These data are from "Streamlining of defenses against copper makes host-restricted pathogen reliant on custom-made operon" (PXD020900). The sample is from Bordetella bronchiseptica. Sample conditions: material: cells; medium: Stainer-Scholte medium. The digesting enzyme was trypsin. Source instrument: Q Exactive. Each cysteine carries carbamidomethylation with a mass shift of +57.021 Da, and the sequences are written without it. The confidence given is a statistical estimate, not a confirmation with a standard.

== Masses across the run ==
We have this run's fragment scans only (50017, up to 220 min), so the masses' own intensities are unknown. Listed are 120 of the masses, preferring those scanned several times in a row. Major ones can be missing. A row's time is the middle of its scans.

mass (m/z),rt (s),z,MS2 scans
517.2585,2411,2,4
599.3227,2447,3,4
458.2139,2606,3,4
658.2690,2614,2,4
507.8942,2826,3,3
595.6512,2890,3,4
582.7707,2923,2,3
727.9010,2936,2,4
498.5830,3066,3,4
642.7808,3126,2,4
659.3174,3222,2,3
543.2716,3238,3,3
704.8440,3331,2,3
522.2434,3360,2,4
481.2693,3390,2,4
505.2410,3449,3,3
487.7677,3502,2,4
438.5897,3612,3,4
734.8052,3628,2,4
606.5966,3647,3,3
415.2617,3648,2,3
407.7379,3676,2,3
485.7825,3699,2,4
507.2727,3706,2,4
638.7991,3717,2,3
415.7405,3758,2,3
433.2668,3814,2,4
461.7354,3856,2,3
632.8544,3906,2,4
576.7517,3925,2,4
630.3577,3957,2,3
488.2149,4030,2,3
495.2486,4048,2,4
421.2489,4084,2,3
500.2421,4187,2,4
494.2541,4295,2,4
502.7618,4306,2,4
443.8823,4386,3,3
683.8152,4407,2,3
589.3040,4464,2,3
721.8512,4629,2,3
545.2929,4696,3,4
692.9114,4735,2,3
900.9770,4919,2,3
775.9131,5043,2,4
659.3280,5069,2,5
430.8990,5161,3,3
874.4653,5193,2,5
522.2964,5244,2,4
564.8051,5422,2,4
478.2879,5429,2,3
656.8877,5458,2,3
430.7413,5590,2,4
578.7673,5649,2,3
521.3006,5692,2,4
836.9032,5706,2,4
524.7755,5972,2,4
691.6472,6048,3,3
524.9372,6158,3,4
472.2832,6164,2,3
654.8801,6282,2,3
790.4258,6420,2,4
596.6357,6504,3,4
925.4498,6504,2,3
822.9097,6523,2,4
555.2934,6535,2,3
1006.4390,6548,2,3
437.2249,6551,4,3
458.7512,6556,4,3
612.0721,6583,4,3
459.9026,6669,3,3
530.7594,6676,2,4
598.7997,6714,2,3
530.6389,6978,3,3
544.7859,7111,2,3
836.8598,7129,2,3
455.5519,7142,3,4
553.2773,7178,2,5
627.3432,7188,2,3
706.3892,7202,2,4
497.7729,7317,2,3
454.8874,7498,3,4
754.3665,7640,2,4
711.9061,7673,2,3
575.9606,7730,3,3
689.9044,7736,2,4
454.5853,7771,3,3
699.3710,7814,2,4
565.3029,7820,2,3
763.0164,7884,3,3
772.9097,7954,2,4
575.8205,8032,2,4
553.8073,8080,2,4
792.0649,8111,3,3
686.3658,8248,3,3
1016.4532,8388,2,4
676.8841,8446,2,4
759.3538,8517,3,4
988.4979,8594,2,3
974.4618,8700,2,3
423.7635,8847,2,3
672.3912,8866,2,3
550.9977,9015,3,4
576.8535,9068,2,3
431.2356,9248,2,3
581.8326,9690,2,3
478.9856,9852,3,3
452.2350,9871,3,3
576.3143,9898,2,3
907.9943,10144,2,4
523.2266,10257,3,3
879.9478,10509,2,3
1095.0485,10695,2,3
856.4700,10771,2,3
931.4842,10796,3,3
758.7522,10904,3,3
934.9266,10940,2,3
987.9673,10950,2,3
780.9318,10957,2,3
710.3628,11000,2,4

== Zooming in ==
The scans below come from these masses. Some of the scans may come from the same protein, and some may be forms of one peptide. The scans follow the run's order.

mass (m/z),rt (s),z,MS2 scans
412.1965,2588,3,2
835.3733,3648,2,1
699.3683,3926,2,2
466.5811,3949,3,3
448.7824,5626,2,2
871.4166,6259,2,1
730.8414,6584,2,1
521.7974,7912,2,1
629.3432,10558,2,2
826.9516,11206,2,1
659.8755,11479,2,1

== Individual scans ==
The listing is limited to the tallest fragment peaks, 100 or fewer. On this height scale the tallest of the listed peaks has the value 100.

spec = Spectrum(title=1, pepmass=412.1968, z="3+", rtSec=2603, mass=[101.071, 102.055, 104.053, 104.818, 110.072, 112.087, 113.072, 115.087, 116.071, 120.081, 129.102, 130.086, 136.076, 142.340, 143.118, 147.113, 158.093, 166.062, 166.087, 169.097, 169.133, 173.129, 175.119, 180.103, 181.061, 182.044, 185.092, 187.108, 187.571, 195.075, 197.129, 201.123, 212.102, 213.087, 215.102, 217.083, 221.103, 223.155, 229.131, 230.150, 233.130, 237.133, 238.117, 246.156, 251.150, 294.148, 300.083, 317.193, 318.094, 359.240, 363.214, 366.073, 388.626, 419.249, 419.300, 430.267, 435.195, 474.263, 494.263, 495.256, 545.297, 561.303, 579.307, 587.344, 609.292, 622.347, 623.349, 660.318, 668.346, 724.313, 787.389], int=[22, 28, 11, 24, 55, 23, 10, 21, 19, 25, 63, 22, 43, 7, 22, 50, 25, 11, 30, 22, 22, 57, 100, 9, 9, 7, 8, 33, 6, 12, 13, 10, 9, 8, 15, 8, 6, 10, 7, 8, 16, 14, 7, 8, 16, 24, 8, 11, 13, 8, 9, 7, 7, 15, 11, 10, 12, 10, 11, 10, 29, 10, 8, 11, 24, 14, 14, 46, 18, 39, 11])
Candidate: no reliable match

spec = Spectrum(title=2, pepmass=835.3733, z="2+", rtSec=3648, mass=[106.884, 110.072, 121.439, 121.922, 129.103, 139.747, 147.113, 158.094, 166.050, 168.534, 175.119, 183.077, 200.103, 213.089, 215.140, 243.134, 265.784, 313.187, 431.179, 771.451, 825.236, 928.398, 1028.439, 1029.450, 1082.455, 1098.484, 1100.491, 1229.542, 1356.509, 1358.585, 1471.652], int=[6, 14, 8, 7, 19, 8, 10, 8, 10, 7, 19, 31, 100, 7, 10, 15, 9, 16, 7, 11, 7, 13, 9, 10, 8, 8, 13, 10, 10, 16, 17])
Candidate: no peptide assigned

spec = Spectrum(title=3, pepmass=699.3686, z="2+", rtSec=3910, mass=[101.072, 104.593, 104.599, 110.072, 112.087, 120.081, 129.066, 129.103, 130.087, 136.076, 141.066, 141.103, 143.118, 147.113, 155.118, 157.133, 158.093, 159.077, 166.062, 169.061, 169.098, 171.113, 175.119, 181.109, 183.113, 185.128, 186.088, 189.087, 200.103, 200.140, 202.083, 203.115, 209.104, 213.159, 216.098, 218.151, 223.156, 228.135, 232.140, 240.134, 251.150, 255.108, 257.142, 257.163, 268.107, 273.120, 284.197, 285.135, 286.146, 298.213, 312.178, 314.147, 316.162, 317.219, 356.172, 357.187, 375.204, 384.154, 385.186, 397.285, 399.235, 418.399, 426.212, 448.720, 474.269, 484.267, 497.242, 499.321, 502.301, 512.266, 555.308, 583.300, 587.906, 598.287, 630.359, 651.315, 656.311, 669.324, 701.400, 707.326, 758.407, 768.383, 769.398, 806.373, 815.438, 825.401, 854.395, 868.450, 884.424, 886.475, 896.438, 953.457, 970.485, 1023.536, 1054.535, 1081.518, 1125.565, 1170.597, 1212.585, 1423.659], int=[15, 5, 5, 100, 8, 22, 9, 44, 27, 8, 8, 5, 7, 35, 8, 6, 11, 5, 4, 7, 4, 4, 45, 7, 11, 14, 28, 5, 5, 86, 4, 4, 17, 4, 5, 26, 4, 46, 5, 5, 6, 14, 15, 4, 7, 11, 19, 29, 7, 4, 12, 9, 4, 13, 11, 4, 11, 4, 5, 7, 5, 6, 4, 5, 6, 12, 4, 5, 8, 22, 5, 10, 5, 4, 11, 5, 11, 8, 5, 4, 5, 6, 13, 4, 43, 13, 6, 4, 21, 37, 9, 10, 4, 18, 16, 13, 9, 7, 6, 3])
Candidate: NIFHAGGAGAGQVAK
ID confidence: confident
Other possibilities: none close
From: 3-hydroxyisobutyrate dehydrogenase (mmsB, A0ABR4RIJ0)
What each peak is:
101.072 → immonium Q
110.072 → immonium H
120.081 → immonium F
129.066 → int(AG)
129.103 → y1-H2O
130.087 → y1-NH3
143.118 → int(VA-CO)
147.113 → y1
171.113 → int(VA)
181.109 → int(HA-CO)
200.103 → int(AGA)
200.140 → a2
209.104 → int(HA)
218.151 → y2
228.135 → b2
257.142 → int(FH-CO)
285.135 → int(FH)
314.147 → int(GAGQ)
317.219 → y3
356.172 → int(FHA)
375.204 → b3
448.720 → b10++
484.267 → a4
502.301 → y5
512.266 → b4
555.308 → a5
583.300 → b5
630.359 → y7
701.400 → y8
768.383 → b8
815.438 → y10
825.401 → b9
868.450 → a10
886.475 → y11
896.438 → b10
953.457 → b11
1023.536 → y12
1081.518 → b12
1170.597 → y13
Likely interfering peptide: ANSAGLDLTNEHR (2+), giving y1 175.119, b2 186.088, b3 273.120, y2 312.178, y5 656.311, y6 769.398, y7 884.424, y9 1054.535, y10 1125.565

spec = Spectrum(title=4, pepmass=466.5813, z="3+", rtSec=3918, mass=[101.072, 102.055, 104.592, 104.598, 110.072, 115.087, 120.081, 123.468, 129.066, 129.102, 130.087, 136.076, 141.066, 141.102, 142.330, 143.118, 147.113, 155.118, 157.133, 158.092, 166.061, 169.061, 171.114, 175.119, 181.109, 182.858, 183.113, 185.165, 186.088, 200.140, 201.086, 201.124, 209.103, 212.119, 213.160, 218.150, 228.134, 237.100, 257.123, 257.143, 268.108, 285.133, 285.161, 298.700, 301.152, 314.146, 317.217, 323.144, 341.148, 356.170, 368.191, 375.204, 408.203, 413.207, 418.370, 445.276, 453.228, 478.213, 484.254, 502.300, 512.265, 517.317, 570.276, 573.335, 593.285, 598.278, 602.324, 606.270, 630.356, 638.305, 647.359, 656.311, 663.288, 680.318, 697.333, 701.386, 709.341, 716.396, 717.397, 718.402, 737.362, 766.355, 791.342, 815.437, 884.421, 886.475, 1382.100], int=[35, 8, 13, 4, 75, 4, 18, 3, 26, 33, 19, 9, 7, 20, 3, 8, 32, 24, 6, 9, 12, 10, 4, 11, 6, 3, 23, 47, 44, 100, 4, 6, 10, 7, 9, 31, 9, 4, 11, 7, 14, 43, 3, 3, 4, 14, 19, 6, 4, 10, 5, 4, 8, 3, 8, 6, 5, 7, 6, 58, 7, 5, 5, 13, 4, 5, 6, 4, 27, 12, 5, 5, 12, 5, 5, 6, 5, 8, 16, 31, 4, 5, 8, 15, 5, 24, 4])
The same neutral mass as scan 3, at another charge and at about the same time. Recurring here: scan 3's b4, y1, y2, y3, y5, y7, y10 and y11.
Candidate: NIFHAGGAGAGQVAK
ID confidence: confident
Other possibilities: none close
From: 3-hydroxyisobutyrate dehydrogenase (mmsB, A0ABR4RIJ0)
What each peak is:
101.072 → immonium Q
110.072 → immonium H
120.081 → immonium F
129.066 → int(AG)
129.102 → y1-H2O
130.087 → y1-NH3
143.118 → int(VA-CO)
147.113 → y1
158.092 → int(GQ-CO)
171.114 → int(VA)
181.109 → int(HA-CO)
186.088 → int(GQ)
200.140 → a2
201.124 → y2-NH3
209.103 → int(HA)
218.150 → y2
228.134 → b2
257.123 → int(AGQ)
285.133 → int(FH)
314.146 → int(GAGQ)
317.217 → y3
323.144 → int(HAGG)
356.170 → int(FHA)
375.204 → b3
413.207 → b9++
445.276 → y4
502.300 → y5
512.265 → b4
573.335 → y6
630.356 → y7
680.318 → b7-NH3
815.437 → y10
886.475 → y11

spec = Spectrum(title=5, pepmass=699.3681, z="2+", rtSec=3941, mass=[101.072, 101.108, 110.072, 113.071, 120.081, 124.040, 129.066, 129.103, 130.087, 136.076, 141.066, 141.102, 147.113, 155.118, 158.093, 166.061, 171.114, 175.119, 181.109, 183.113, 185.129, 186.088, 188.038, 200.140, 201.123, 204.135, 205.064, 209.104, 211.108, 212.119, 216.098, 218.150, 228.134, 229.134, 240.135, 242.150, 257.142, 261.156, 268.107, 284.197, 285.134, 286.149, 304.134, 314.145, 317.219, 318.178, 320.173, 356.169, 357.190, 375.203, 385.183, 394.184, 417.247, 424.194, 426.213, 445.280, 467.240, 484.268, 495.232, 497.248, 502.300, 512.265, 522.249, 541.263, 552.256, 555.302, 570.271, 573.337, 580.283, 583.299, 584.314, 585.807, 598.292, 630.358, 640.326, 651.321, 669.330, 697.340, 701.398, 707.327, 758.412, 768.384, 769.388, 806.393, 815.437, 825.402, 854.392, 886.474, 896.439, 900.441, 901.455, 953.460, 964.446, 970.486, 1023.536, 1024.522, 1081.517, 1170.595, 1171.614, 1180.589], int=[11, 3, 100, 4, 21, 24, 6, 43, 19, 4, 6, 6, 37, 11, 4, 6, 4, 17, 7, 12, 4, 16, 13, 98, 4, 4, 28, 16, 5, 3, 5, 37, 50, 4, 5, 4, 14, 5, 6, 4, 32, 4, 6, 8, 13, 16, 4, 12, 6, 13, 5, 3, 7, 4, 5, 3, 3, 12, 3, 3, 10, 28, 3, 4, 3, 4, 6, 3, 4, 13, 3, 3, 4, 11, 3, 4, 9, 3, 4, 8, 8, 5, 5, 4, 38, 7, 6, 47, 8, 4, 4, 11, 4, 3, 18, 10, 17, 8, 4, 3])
Same neutral mass as scan 4, at another charge and at about the same time. The peaks in common include scan 4's y2, y3, y4, y5, y6, y7, y10 and y11.
Candidate: NIFHAGGAGAGQVAK
ID confidence: confident
Other possibilities: none close
From: 3-hydroxyisobutyrate dehydrogenase (mmsB, A0ABR4RIJ0)
What each peak is:
101.072 → immonium Q
101.108 → immonium K
110.072 → immonium H
120.081 → immonium F
129.066 → int(AG)
129.103 → y1-H2O
130.087 → y1-NH3
147.113 → y1
158.093 → int(GQ-CO)
171.114 → int(VA)
181.109 → int(HA-CO)
186.088 → int(GQ)
200.140 → a2
201.123 → y2-NH3
209.104 → int(HA)
211.108 → b2-NH3
218.150 → y2
228.134 → b2
257.142 → int(FH-CO)
285.134 → int(FH)
314.145 → int(GAGQ)
317.219 → y3
357.190 → b3-H2O
375.203 → b3
445.280 → y4
484.268 → a4
495.232 → b4-NH3
502.300 → y5
512.265 → b4
541.263 → b12++
555.302 → a5
573.337 → y6
583.299 → b5
585.807 → y13++
630.358 → y7
640.326 → b6
697.340 → b7
701.398 → y8
758.412 → y9
768.384 → b8
815.437 → y10
825.402 → b9
886.474 → y11
896.439 → b10
953.460 → b11
1023.536 → y12
1081.517 → b12
1170.595 → y13
1180.589 → b13
Likely interfering peptide: GM[+15.9949]VQGM[+15.9949]DDIVGGGK (2+), giving y2 204.135, b2 205.064, y3 261.156, b3 304.134, y4 318.178, y5 417.247, y10 964.446

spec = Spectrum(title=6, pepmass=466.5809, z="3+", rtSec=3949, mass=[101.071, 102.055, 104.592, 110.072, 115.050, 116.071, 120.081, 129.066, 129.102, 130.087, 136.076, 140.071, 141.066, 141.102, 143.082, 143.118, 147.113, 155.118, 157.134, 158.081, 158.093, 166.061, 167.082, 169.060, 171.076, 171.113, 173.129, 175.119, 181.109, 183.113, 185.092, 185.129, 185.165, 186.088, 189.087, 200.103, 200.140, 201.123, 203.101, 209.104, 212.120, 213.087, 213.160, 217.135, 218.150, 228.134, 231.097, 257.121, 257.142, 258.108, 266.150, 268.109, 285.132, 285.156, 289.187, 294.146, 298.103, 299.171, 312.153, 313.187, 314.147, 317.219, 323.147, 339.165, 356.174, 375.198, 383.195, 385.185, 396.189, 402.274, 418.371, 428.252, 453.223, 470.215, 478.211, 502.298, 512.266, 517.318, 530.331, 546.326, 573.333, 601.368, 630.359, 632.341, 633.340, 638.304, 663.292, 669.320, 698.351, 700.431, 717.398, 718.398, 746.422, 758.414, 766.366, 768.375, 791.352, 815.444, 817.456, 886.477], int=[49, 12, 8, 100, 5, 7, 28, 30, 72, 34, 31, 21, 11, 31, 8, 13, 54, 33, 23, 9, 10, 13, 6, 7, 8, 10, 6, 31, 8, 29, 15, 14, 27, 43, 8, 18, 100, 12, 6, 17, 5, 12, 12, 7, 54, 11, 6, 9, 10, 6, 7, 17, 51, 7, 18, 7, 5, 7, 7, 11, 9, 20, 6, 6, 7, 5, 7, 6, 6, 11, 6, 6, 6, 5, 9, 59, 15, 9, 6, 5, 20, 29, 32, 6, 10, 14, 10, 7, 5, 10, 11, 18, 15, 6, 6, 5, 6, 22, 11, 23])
Same neutral mass as scan 5, in a different charge state and at about the same time. Shared peaks include that scan's y2, y3, y5, y6, y7, y9, y10 and y11.
Candidate: NIFHAGGAGAGQVAK
ID confidence: confident
Other possibilities: none close
From: 3-hydroxyisobutyrate dehydrogenase (mmsB, A0ABR4RIJ0)
What each peak is:
101.071 → immonium Q
110.072 → immonium H
120.081 → immonium F
129.102 → y1-H2O
130.087 → y1-NH3
147.113 → y1
186.088 → int(AGG)
200.103 → int(AGA)
200.140 → a2
201.123 → y2-NH3
218.150 → y2
228.134 → b2
285.156 → int(GQV)
299.171 → int(QVA)
312.153 → b6-NH3++
314.147 → int(GAGQ)
317.219 → y3
323.147 → int(HAGG)
356.174 → int(FHA)
375.198 → b3
428.252 → y4-NH3
502.298 → y5
512.266 → b4
573.333 → y6
630.359 → y7
758.414 → y9
768.375 → b8
815.444 → y10
886.477 → y11

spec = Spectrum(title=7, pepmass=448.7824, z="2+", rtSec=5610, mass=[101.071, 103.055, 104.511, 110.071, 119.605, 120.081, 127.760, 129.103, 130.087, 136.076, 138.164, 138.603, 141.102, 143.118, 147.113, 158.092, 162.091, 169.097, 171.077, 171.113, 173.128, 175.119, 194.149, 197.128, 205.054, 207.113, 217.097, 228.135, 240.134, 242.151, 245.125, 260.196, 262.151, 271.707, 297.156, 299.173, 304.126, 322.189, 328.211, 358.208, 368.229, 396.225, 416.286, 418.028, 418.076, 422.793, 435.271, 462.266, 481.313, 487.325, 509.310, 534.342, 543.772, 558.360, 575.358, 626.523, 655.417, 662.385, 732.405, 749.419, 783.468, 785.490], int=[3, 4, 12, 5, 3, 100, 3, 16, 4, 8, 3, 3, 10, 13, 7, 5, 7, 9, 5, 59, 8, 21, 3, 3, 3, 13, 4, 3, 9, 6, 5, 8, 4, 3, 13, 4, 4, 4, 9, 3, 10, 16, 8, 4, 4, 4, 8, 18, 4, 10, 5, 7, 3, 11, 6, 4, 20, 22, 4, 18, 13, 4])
Candidate: IGAPAAGVLK
ID confidence: confident
Other possibilities: none close
From: Ornithine carbamoyltransferase (argF, Q7WKW6)
What each peak is:
129.103 → y1-H2O
130.087 → y1-NH3
143.118 → a2
147.113 → y1
171.113 → b2
228.135 → int(AGV)
240.134 → int(APA)
242.151 → b3
260.196 → y2
297.156 → int(GAPA)
299.173 → int(AAGV)
328.211 → y7++
396.225 → int(PAAGV)
416.286 → y4
487.325 → y5
509.310 → int(PAAGVL)
558.360 → y6
655.417 → y7
783.468 → y9

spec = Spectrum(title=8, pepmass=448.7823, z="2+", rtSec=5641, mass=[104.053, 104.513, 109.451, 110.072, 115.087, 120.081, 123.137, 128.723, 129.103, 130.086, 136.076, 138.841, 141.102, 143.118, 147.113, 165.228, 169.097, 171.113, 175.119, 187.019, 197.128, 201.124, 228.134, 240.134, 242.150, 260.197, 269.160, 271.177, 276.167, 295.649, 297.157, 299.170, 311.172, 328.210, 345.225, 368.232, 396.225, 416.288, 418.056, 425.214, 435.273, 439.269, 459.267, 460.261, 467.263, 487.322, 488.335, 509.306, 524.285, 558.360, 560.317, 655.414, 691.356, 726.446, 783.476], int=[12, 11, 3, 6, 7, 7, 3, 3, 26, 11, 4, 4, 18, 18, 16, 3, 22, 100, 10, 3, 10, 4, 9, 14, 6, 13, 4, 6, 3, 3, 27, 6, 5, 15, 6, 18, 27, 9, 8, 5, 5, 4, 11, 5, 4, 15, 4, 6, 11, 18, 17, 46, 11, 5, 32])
Same precursor as scan 7. Shared peaks include scan 7's y1, y2, y4, y5, y6, y7, y7++ and y9.
Candidate: IGAPAAGVLK
ID confidence: confident
Other possibilities: none close
From: Ornithine carbamoyltransferase (argF, Q7WKW6)
What each peak is:
129.103 → y1-H2O
130.086 → y1-NH3
141.102 → int(AP-CO)
143.118 → a2
147.113 → y1
169.097 → int(AP)
171.113 → b2
228.134 → int(AGV)
240.134 → int(APA)
242.150 → b3
260.197 → y2
297.157 → int(GAPA)
299.170 → int(AAGV)
311.172 → int(APAA)
328.210 → y7++
396.225 → int(PAAGV)
416.288 → y4
487.322 → y5
509.306 → int(PAAGVL)
558.360 → y6
655.414 → y7
726.446 → y8
783.476 → y9

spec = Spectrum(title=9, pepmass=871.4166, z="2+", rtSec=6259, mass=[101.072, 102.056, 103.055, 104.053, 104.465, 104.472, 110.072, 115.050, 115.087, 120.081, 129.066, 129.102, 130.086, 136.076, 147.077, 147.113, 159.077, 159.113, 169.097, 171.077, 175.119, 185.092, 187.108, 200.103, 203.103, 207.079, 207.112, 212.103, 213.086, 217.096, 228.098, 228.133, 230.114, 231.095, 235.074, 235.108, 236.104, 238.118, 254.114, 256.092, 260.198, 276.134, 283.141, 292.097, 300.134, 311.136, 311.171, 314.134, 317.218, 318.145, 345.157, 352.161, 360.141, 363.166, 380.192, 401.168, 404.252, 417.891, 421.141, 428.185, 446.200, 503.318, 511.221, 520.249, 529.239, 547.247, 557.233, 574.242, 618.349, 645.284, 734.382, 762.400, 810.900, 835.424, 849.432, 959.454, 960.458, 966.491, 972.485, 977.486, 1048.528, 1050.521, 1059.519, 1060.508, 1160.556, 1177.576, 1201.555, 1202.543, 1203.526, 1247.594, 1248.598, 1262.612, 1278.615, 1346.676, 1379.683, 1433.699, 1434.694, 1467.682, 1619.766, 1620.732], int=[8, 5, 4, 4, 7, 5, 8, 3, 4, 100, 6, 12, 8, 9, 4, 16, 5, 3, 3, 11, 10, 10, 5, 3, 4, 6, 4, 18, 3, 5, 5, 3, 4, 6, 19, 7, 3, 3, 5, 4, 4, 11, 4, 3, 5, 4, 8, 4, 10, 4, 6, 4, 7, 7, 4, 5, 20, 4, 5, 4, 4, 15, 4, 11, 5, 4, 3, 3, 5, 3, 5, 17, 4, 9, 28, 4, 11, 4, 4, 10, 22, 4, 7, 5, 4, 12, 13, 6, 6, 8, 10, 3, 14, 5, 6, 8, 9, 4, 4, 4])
Candidate: GAFSTTEAQSGSDVSGIK
ID confidence: confident
Other possibilities: none close
From: Acyl-CoA dehydrogenase (L490_4583, A0ABR4RKD3)
What each peak is:
101.072 → a2
102.056 → immonium E
120.081 → immonium F
129.066 → b2
129.102 → y1-H2O
130.086 → y1-NH3
147.113 → y1
159.113 → int(VS-CO)
169.097 → int(VS-H2O)
185.092 → int(TT-H2O)
187.108 → int(VS)
200.103 → int(AQ)
203.103 → int(TT)
207.112 → int(FS-CO)
217.096 → int(FS-H2O)
235.108 → int(FS)
260.198 → y2
276.134 → b3
317.218 → y3
345.157 → b4-H2O
363.166 → b4
404.252 → y4
446.200 → b5-H2O
503.318 → y5
547.247 → b6-H2O
618.349 → y6
762.400 → y8
849.432 → y9
960.458 → y10-NH3
977.486 → y10
1048.528 → y11
1160.556 → y12-NH3
1177.576 → y12
1278.615 → y13
1379.683 → y14

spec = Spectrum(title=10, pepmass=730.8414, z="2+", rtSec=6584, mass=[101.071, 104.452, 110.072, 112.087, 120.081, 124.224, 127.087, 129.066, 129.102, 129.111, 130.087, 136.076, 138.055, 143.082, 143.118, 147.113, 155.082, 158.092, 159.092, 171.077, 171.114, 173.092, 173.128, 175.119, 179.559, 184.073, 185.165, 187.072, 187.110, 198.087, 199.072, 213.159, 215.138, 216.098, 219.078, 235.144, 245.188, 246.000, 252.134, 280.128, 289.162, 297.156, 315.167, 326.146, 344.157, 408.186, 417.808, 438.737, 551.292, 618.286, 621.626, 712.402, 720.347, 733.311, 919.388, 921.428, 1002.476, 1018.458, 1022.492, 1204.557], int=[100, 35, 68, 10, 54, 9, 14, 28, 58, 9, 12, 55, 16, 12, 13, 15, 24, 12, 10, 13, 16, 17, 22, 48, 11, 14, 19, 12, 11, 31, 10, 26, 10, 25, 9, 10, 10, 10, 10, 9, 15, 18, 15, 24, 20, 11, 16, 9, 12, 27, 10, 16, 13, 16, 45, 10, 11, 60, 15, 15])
Candidate: GAQSVVWDEAENR
ID confidence: confident
Other possibilities: none close
From: Ornithine carbamoyltransferase (argF, Q7WKW6)
What each peak is:
101.071 → a2
112.087 → immonium R-NH3
129.066 → b2
158.092 → y1-NH3
159.092 → immonium W
175.119 → y1
289.162 → y2
297.156 → int(QSV-H2O)
315.167 → int(QSV)
326.146 → b4-H2O
344.157 → b4
618.286 → y5
733.311 → y6
919.388 → y7
1018.458 → y8
1204.557 → y10

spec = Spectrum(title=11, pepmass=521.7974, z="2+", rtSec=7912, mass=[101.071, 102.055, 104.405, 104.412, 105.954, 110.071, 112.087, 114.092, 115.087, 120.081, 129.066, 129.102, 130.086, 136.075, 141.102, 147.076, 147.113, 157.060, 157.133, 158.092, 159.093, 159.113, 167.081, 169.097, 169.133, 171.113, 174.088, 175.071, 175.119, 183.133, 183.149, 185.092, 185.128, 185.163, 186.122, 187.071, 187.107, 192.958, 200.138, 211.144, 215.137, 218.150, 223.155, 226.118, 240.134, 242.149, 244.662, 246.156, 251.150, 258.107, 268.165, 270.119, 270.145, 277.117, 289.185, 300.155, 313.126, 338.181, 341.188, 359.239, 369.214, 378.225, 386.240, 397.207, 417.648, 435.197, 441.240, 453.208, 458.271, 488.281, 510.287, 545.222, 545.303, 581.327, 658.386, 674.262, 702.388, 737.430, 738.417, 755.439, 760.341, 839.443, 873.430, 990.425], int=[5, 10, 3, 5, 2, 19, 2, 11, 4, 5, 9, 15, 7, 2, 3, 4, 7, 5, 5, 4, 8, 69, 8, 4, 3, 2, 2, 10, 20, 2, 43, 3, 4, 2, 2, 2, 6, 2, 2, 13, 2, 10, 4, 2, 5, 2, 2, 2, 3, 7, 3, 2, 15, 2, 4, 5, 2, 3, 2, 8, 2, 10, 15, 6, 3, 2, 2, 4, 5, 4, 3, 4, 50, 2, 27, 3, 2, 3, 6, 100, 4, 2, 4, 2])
Candidate: SSIPLGELAR
ID confidence: confident
Other possibilities: none close
From: 3-hydroxyisobutyrate dehydrogenase (mmsB, A0ABR4RIJ0)
What each peak is:
102.055 → immonium E
112.087 → immonium R-NH3
147.076 → a2
157.060 → b2-H2O
158.092 → y1-NH3
175.071 → b2
175.119 → y1
246.156 → y2
268.165 → int(PLG)
270.145 → b3-H2O
300.155 → int(LGE)
359.239 → y3
369.214 → y7-H2O++
378.225 → y7++
397.207 → int(PLGE)
488.281 → y4
510.287 → int(PLGEL)
545.303 → y5
581.327 → int(PLGELA)
658.386 → y6
737.430 → y7-H2O
738.417 → y7-NH3
755.439 → y7

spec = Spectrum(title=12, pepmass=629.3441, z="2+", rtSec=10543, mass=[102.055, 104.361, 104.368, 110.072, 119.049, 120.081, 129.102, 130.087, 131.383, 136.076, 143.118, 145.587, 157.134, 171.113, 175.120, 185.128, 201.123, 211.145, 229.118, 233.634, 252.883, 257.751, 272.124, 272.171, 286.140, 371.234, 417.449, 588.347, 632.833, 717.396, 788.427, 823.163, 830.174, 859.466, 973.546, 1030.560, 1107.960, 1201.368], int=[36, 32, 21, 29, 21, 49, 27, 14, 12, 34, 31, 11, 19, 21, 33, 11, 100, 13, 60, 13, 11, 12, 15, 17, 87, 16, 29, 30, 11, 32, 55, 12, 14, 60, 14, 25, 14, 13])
Candidate: DLGLAAEAALGTR
ID confidence: confident
Other possibilities: none close
From: 3-hydroxyisobutyrate dehydrogenase (mmsB, A0ABR4RIJ0)
What each peak is:
102.055 → immonium E
143.118 → int(LG-CO)
157.134 → int(LA-CO)
171.113 → int(LG)
175.120 → y1
185.128 → int(LA)
201.123 → a2
229.118 → b2
272.124 → int(AAE)
286.140 → b3
588.347 → y6
717.396 → y7
788.427 → y8
859.466 → y9

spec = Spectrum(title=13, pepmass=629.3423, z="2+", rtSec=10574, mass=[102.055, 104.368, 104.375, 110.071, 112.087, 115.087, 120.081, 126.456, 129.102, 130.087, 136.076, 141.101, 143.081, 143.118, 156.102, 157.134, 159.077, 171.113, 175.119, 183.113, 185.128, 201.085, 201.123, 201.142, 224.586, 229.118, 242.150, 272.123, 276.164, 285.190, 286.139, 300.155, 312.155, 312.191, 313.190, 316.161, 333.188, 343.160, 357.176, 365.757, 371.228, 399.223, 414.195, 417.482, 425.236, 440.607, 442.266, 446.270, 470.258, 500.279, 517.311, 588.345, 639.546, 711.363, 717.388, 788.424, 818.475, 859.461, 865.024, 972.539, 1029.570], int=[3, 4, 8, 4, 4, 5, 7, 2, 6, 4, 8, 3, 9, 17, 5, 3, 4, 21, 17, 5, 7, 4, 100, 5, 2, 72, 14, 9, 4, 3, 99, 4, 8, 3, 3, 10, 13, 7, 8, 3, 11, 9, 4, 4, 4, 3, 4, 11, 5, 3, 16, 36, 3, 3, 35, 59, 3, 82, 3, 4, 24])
The same precursor as scan 12. Recurring here: scan 12's b2, b3, y1, y6, y7, y8 and y9.
Candidate: DLGLAAEAALGTR
ID confidence: confident
Other possibilities: none close
From: 3-hydroxyisobutyrate dehydrogenase (mmsB, A0ABR4RIJ0)
What each peak is:
102.055 → immonium E
112.087 → immonium R-NH3
115.087 → int(AA-CO)
143.081 → int(AA)
143.118 → int(LG-CO)
157.134 → int(LA-CO)
159.077 → int(GT)
171.113 → int(LG)
175.119 → y1
185.128 → int(LA)
201.085 → int(AE)
201.123 → a2
229.118 → b2
242.150 → int(GLA)
272.123 → int(AAE)
276.164 → y2
286.139 → b3
316.161 → y3-NH3
333.188 → y3
343.160 → int(AAEA)
371.228 → a4
399.223 → b4
442.266 → a5
446.270 → y4
470.258 → b5
500.279 → y5-NH3
517.311 → y5
588.345 → y6
717.388 → y7
788.424 → y8
859.461 → y9
972.539 → y10
1029.570 → y11

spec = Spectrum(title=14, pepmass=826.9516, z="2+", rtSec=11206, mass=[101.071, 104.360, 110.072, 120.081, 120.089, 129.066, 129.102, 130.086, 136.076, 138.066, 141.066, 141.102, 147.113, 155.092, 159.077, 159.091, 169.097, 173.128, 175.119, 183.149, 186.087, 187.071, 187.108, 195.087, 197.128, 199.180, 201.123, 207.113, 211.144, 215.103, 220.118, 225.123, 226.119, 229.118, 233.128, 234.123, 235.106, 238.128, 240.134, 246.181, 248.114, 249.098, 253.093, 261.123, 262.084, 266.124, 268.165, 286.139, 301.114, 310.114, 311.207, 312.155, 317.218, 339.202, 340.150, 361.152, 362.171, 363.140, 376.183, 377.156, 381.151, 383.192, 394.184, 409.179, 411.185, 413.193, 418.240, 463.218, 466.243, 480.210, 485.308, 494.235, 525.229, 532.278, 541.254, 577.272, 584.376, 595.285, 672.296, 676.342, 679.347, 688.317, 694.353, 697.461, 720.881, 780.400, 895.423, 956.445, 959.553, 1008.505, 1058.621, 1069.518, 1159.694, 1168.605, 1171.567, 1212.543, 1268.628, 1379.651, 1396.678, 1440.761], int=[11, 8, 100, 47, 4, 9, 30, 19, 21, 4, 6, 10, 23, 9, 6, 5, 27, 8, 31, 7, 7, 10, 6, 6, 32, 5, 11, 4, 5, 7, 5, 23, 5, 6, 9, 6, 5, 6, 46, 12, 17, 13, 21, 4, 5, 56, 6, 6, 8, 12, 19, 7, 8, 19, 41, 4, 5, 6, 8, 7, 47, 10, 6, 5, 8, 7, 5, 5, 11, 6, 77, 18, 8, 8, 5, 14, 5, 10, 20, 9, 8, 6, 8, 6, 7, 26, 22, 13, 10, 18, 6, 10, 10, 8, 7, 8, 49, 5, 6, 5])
Candidate: AGHDLTVFDLVPAAVK
ID confidence: confident
Other possibilities: none close
From: 3-hydroxyisobutyrate dehydrogenase (mmsB, A0ABR4RIJ0)
What each peak is:
101.071 → a2
110.072 → immonium H
120.081 → immonium F
129.066 → b2
129.102 → y1-H2O
130.086 → y1-NH3
141.102 → int(PA-CO)
147.113 → y1
169.097 → int(PA)
173.128 → int(TV-CO)
195.087 → int(GH)
197.128 → int(VP)
201.123 → int(TV)
229.118 → int(DL)
238.128 → a3
240.134 → int(PAA)
246.181 → y2
248.114 → b3-H2O
253.093 → int(HD)
266.124 → b3
268.165 → int(VPA)
310.114 → int(GHD)
317.218 → y3
339.202 → int(VPAA)
362.171 → int(VFD)
363.140 → b4-H2O
376.183 → int(FDL)
381.151 → b4
463.218 → int(TVFD)
466.243 → a5
485.308 → y5
494.235 → b5
577.272 → b6-H2O
584.376 → y6
595.285 → b6
676.342 → b7-H2O
694.353 → b7
697.461 → y7
956.445 → b9
959.553 → y9
1058.621 → y10
1069.518 → b10
1168.605 → b11

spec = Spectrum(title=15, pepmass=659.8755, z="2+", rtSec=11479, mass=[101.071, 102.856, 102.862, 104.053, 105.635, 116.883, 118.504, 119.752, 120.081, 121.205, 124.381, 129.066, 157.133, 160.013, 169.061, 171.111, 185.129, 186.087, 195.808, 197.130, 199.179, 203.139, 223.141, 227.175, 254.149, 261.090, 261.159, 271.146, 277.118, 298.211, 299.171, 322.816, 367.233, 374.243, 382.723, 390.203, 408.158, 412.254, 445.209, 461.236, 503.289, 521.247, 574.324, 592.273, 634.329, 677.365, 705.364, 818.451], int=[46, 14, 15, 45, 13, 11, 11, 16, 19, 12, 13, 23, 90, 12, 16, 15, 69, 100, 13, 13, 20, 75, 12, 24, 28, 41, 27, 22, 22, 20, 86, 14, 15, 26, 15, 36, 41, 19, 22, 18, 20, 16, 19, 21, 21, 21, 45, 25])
Candidate: ALMEFLLLGQLA
ID confidence: tentative
Other possibilities: ALMEFLLLGQIA (tentative)
These differ only by I and L, which have the same mass.
From: Ornithine carbamoyltransferase (argF, Q7WKW6)
What each peak is for the first candidate:
101.071 → immonium Q
104.053 → immonium M
120.081 → immonium F
157.133 → a2
185.129 → b2
203.139 → y2
299.171 → int(LGQ)
374.243 → int(FLL)
390.203 → int(EFL)
408.158 → int(MEF)
412.254 → int(LLGQ)
445.209 → b4
503.289 → int(EFLL)
521.247 → int(LMEF)
592.273 → b5
677.365 → a6
705.364 → b6
818.451 → b7

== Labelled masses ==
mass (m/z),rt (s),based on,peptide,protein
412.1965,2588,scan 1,unknown,-
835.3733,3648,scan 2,unknown,-
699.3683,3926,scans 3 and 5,NIFHAGGAGAGQVAK,mmsB
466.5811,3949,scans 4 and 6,NIFHAGGAGAGQVAK,mmsB
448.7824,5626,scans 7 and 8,IGAPAAGVLK,argF
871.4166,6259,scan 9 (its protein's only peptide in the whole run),GAFSTTEAQSGSDVSGIK,Acyl-CoA dehydrogenase (A0ABR4RKD3) (rests on one peptide)
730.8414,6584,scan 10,GAQSVVWDEAENR,argF
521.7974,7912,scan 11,SSIPLGELAR,mmsB
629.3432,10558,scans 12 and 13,DLGLAAEAALGTR,mmsB
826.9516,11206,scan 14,AGHDLTVFDLVPAAVK,mmsB
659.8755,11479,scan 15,ALMEFLLLGQLA (I or L uncertain),argF

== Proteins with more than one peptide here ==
- Scans 3, 4, 5, 6, 11, 12, 13 and 14: 4 peptides of 3-hydroxyisobutyrate dehydrogenase (mmsB, A0ABR4RIJ0). These scans cover residues 23-38, 156-170 and 246-268 of its 297 residues.
- Scans 7, 8, 10 and 15: 3 peptides of Ornithine carbamoyltransferase (argF, Q7WKW6). These scans cover residues 201-210, 284-296 and 302-313 of its 313 residues.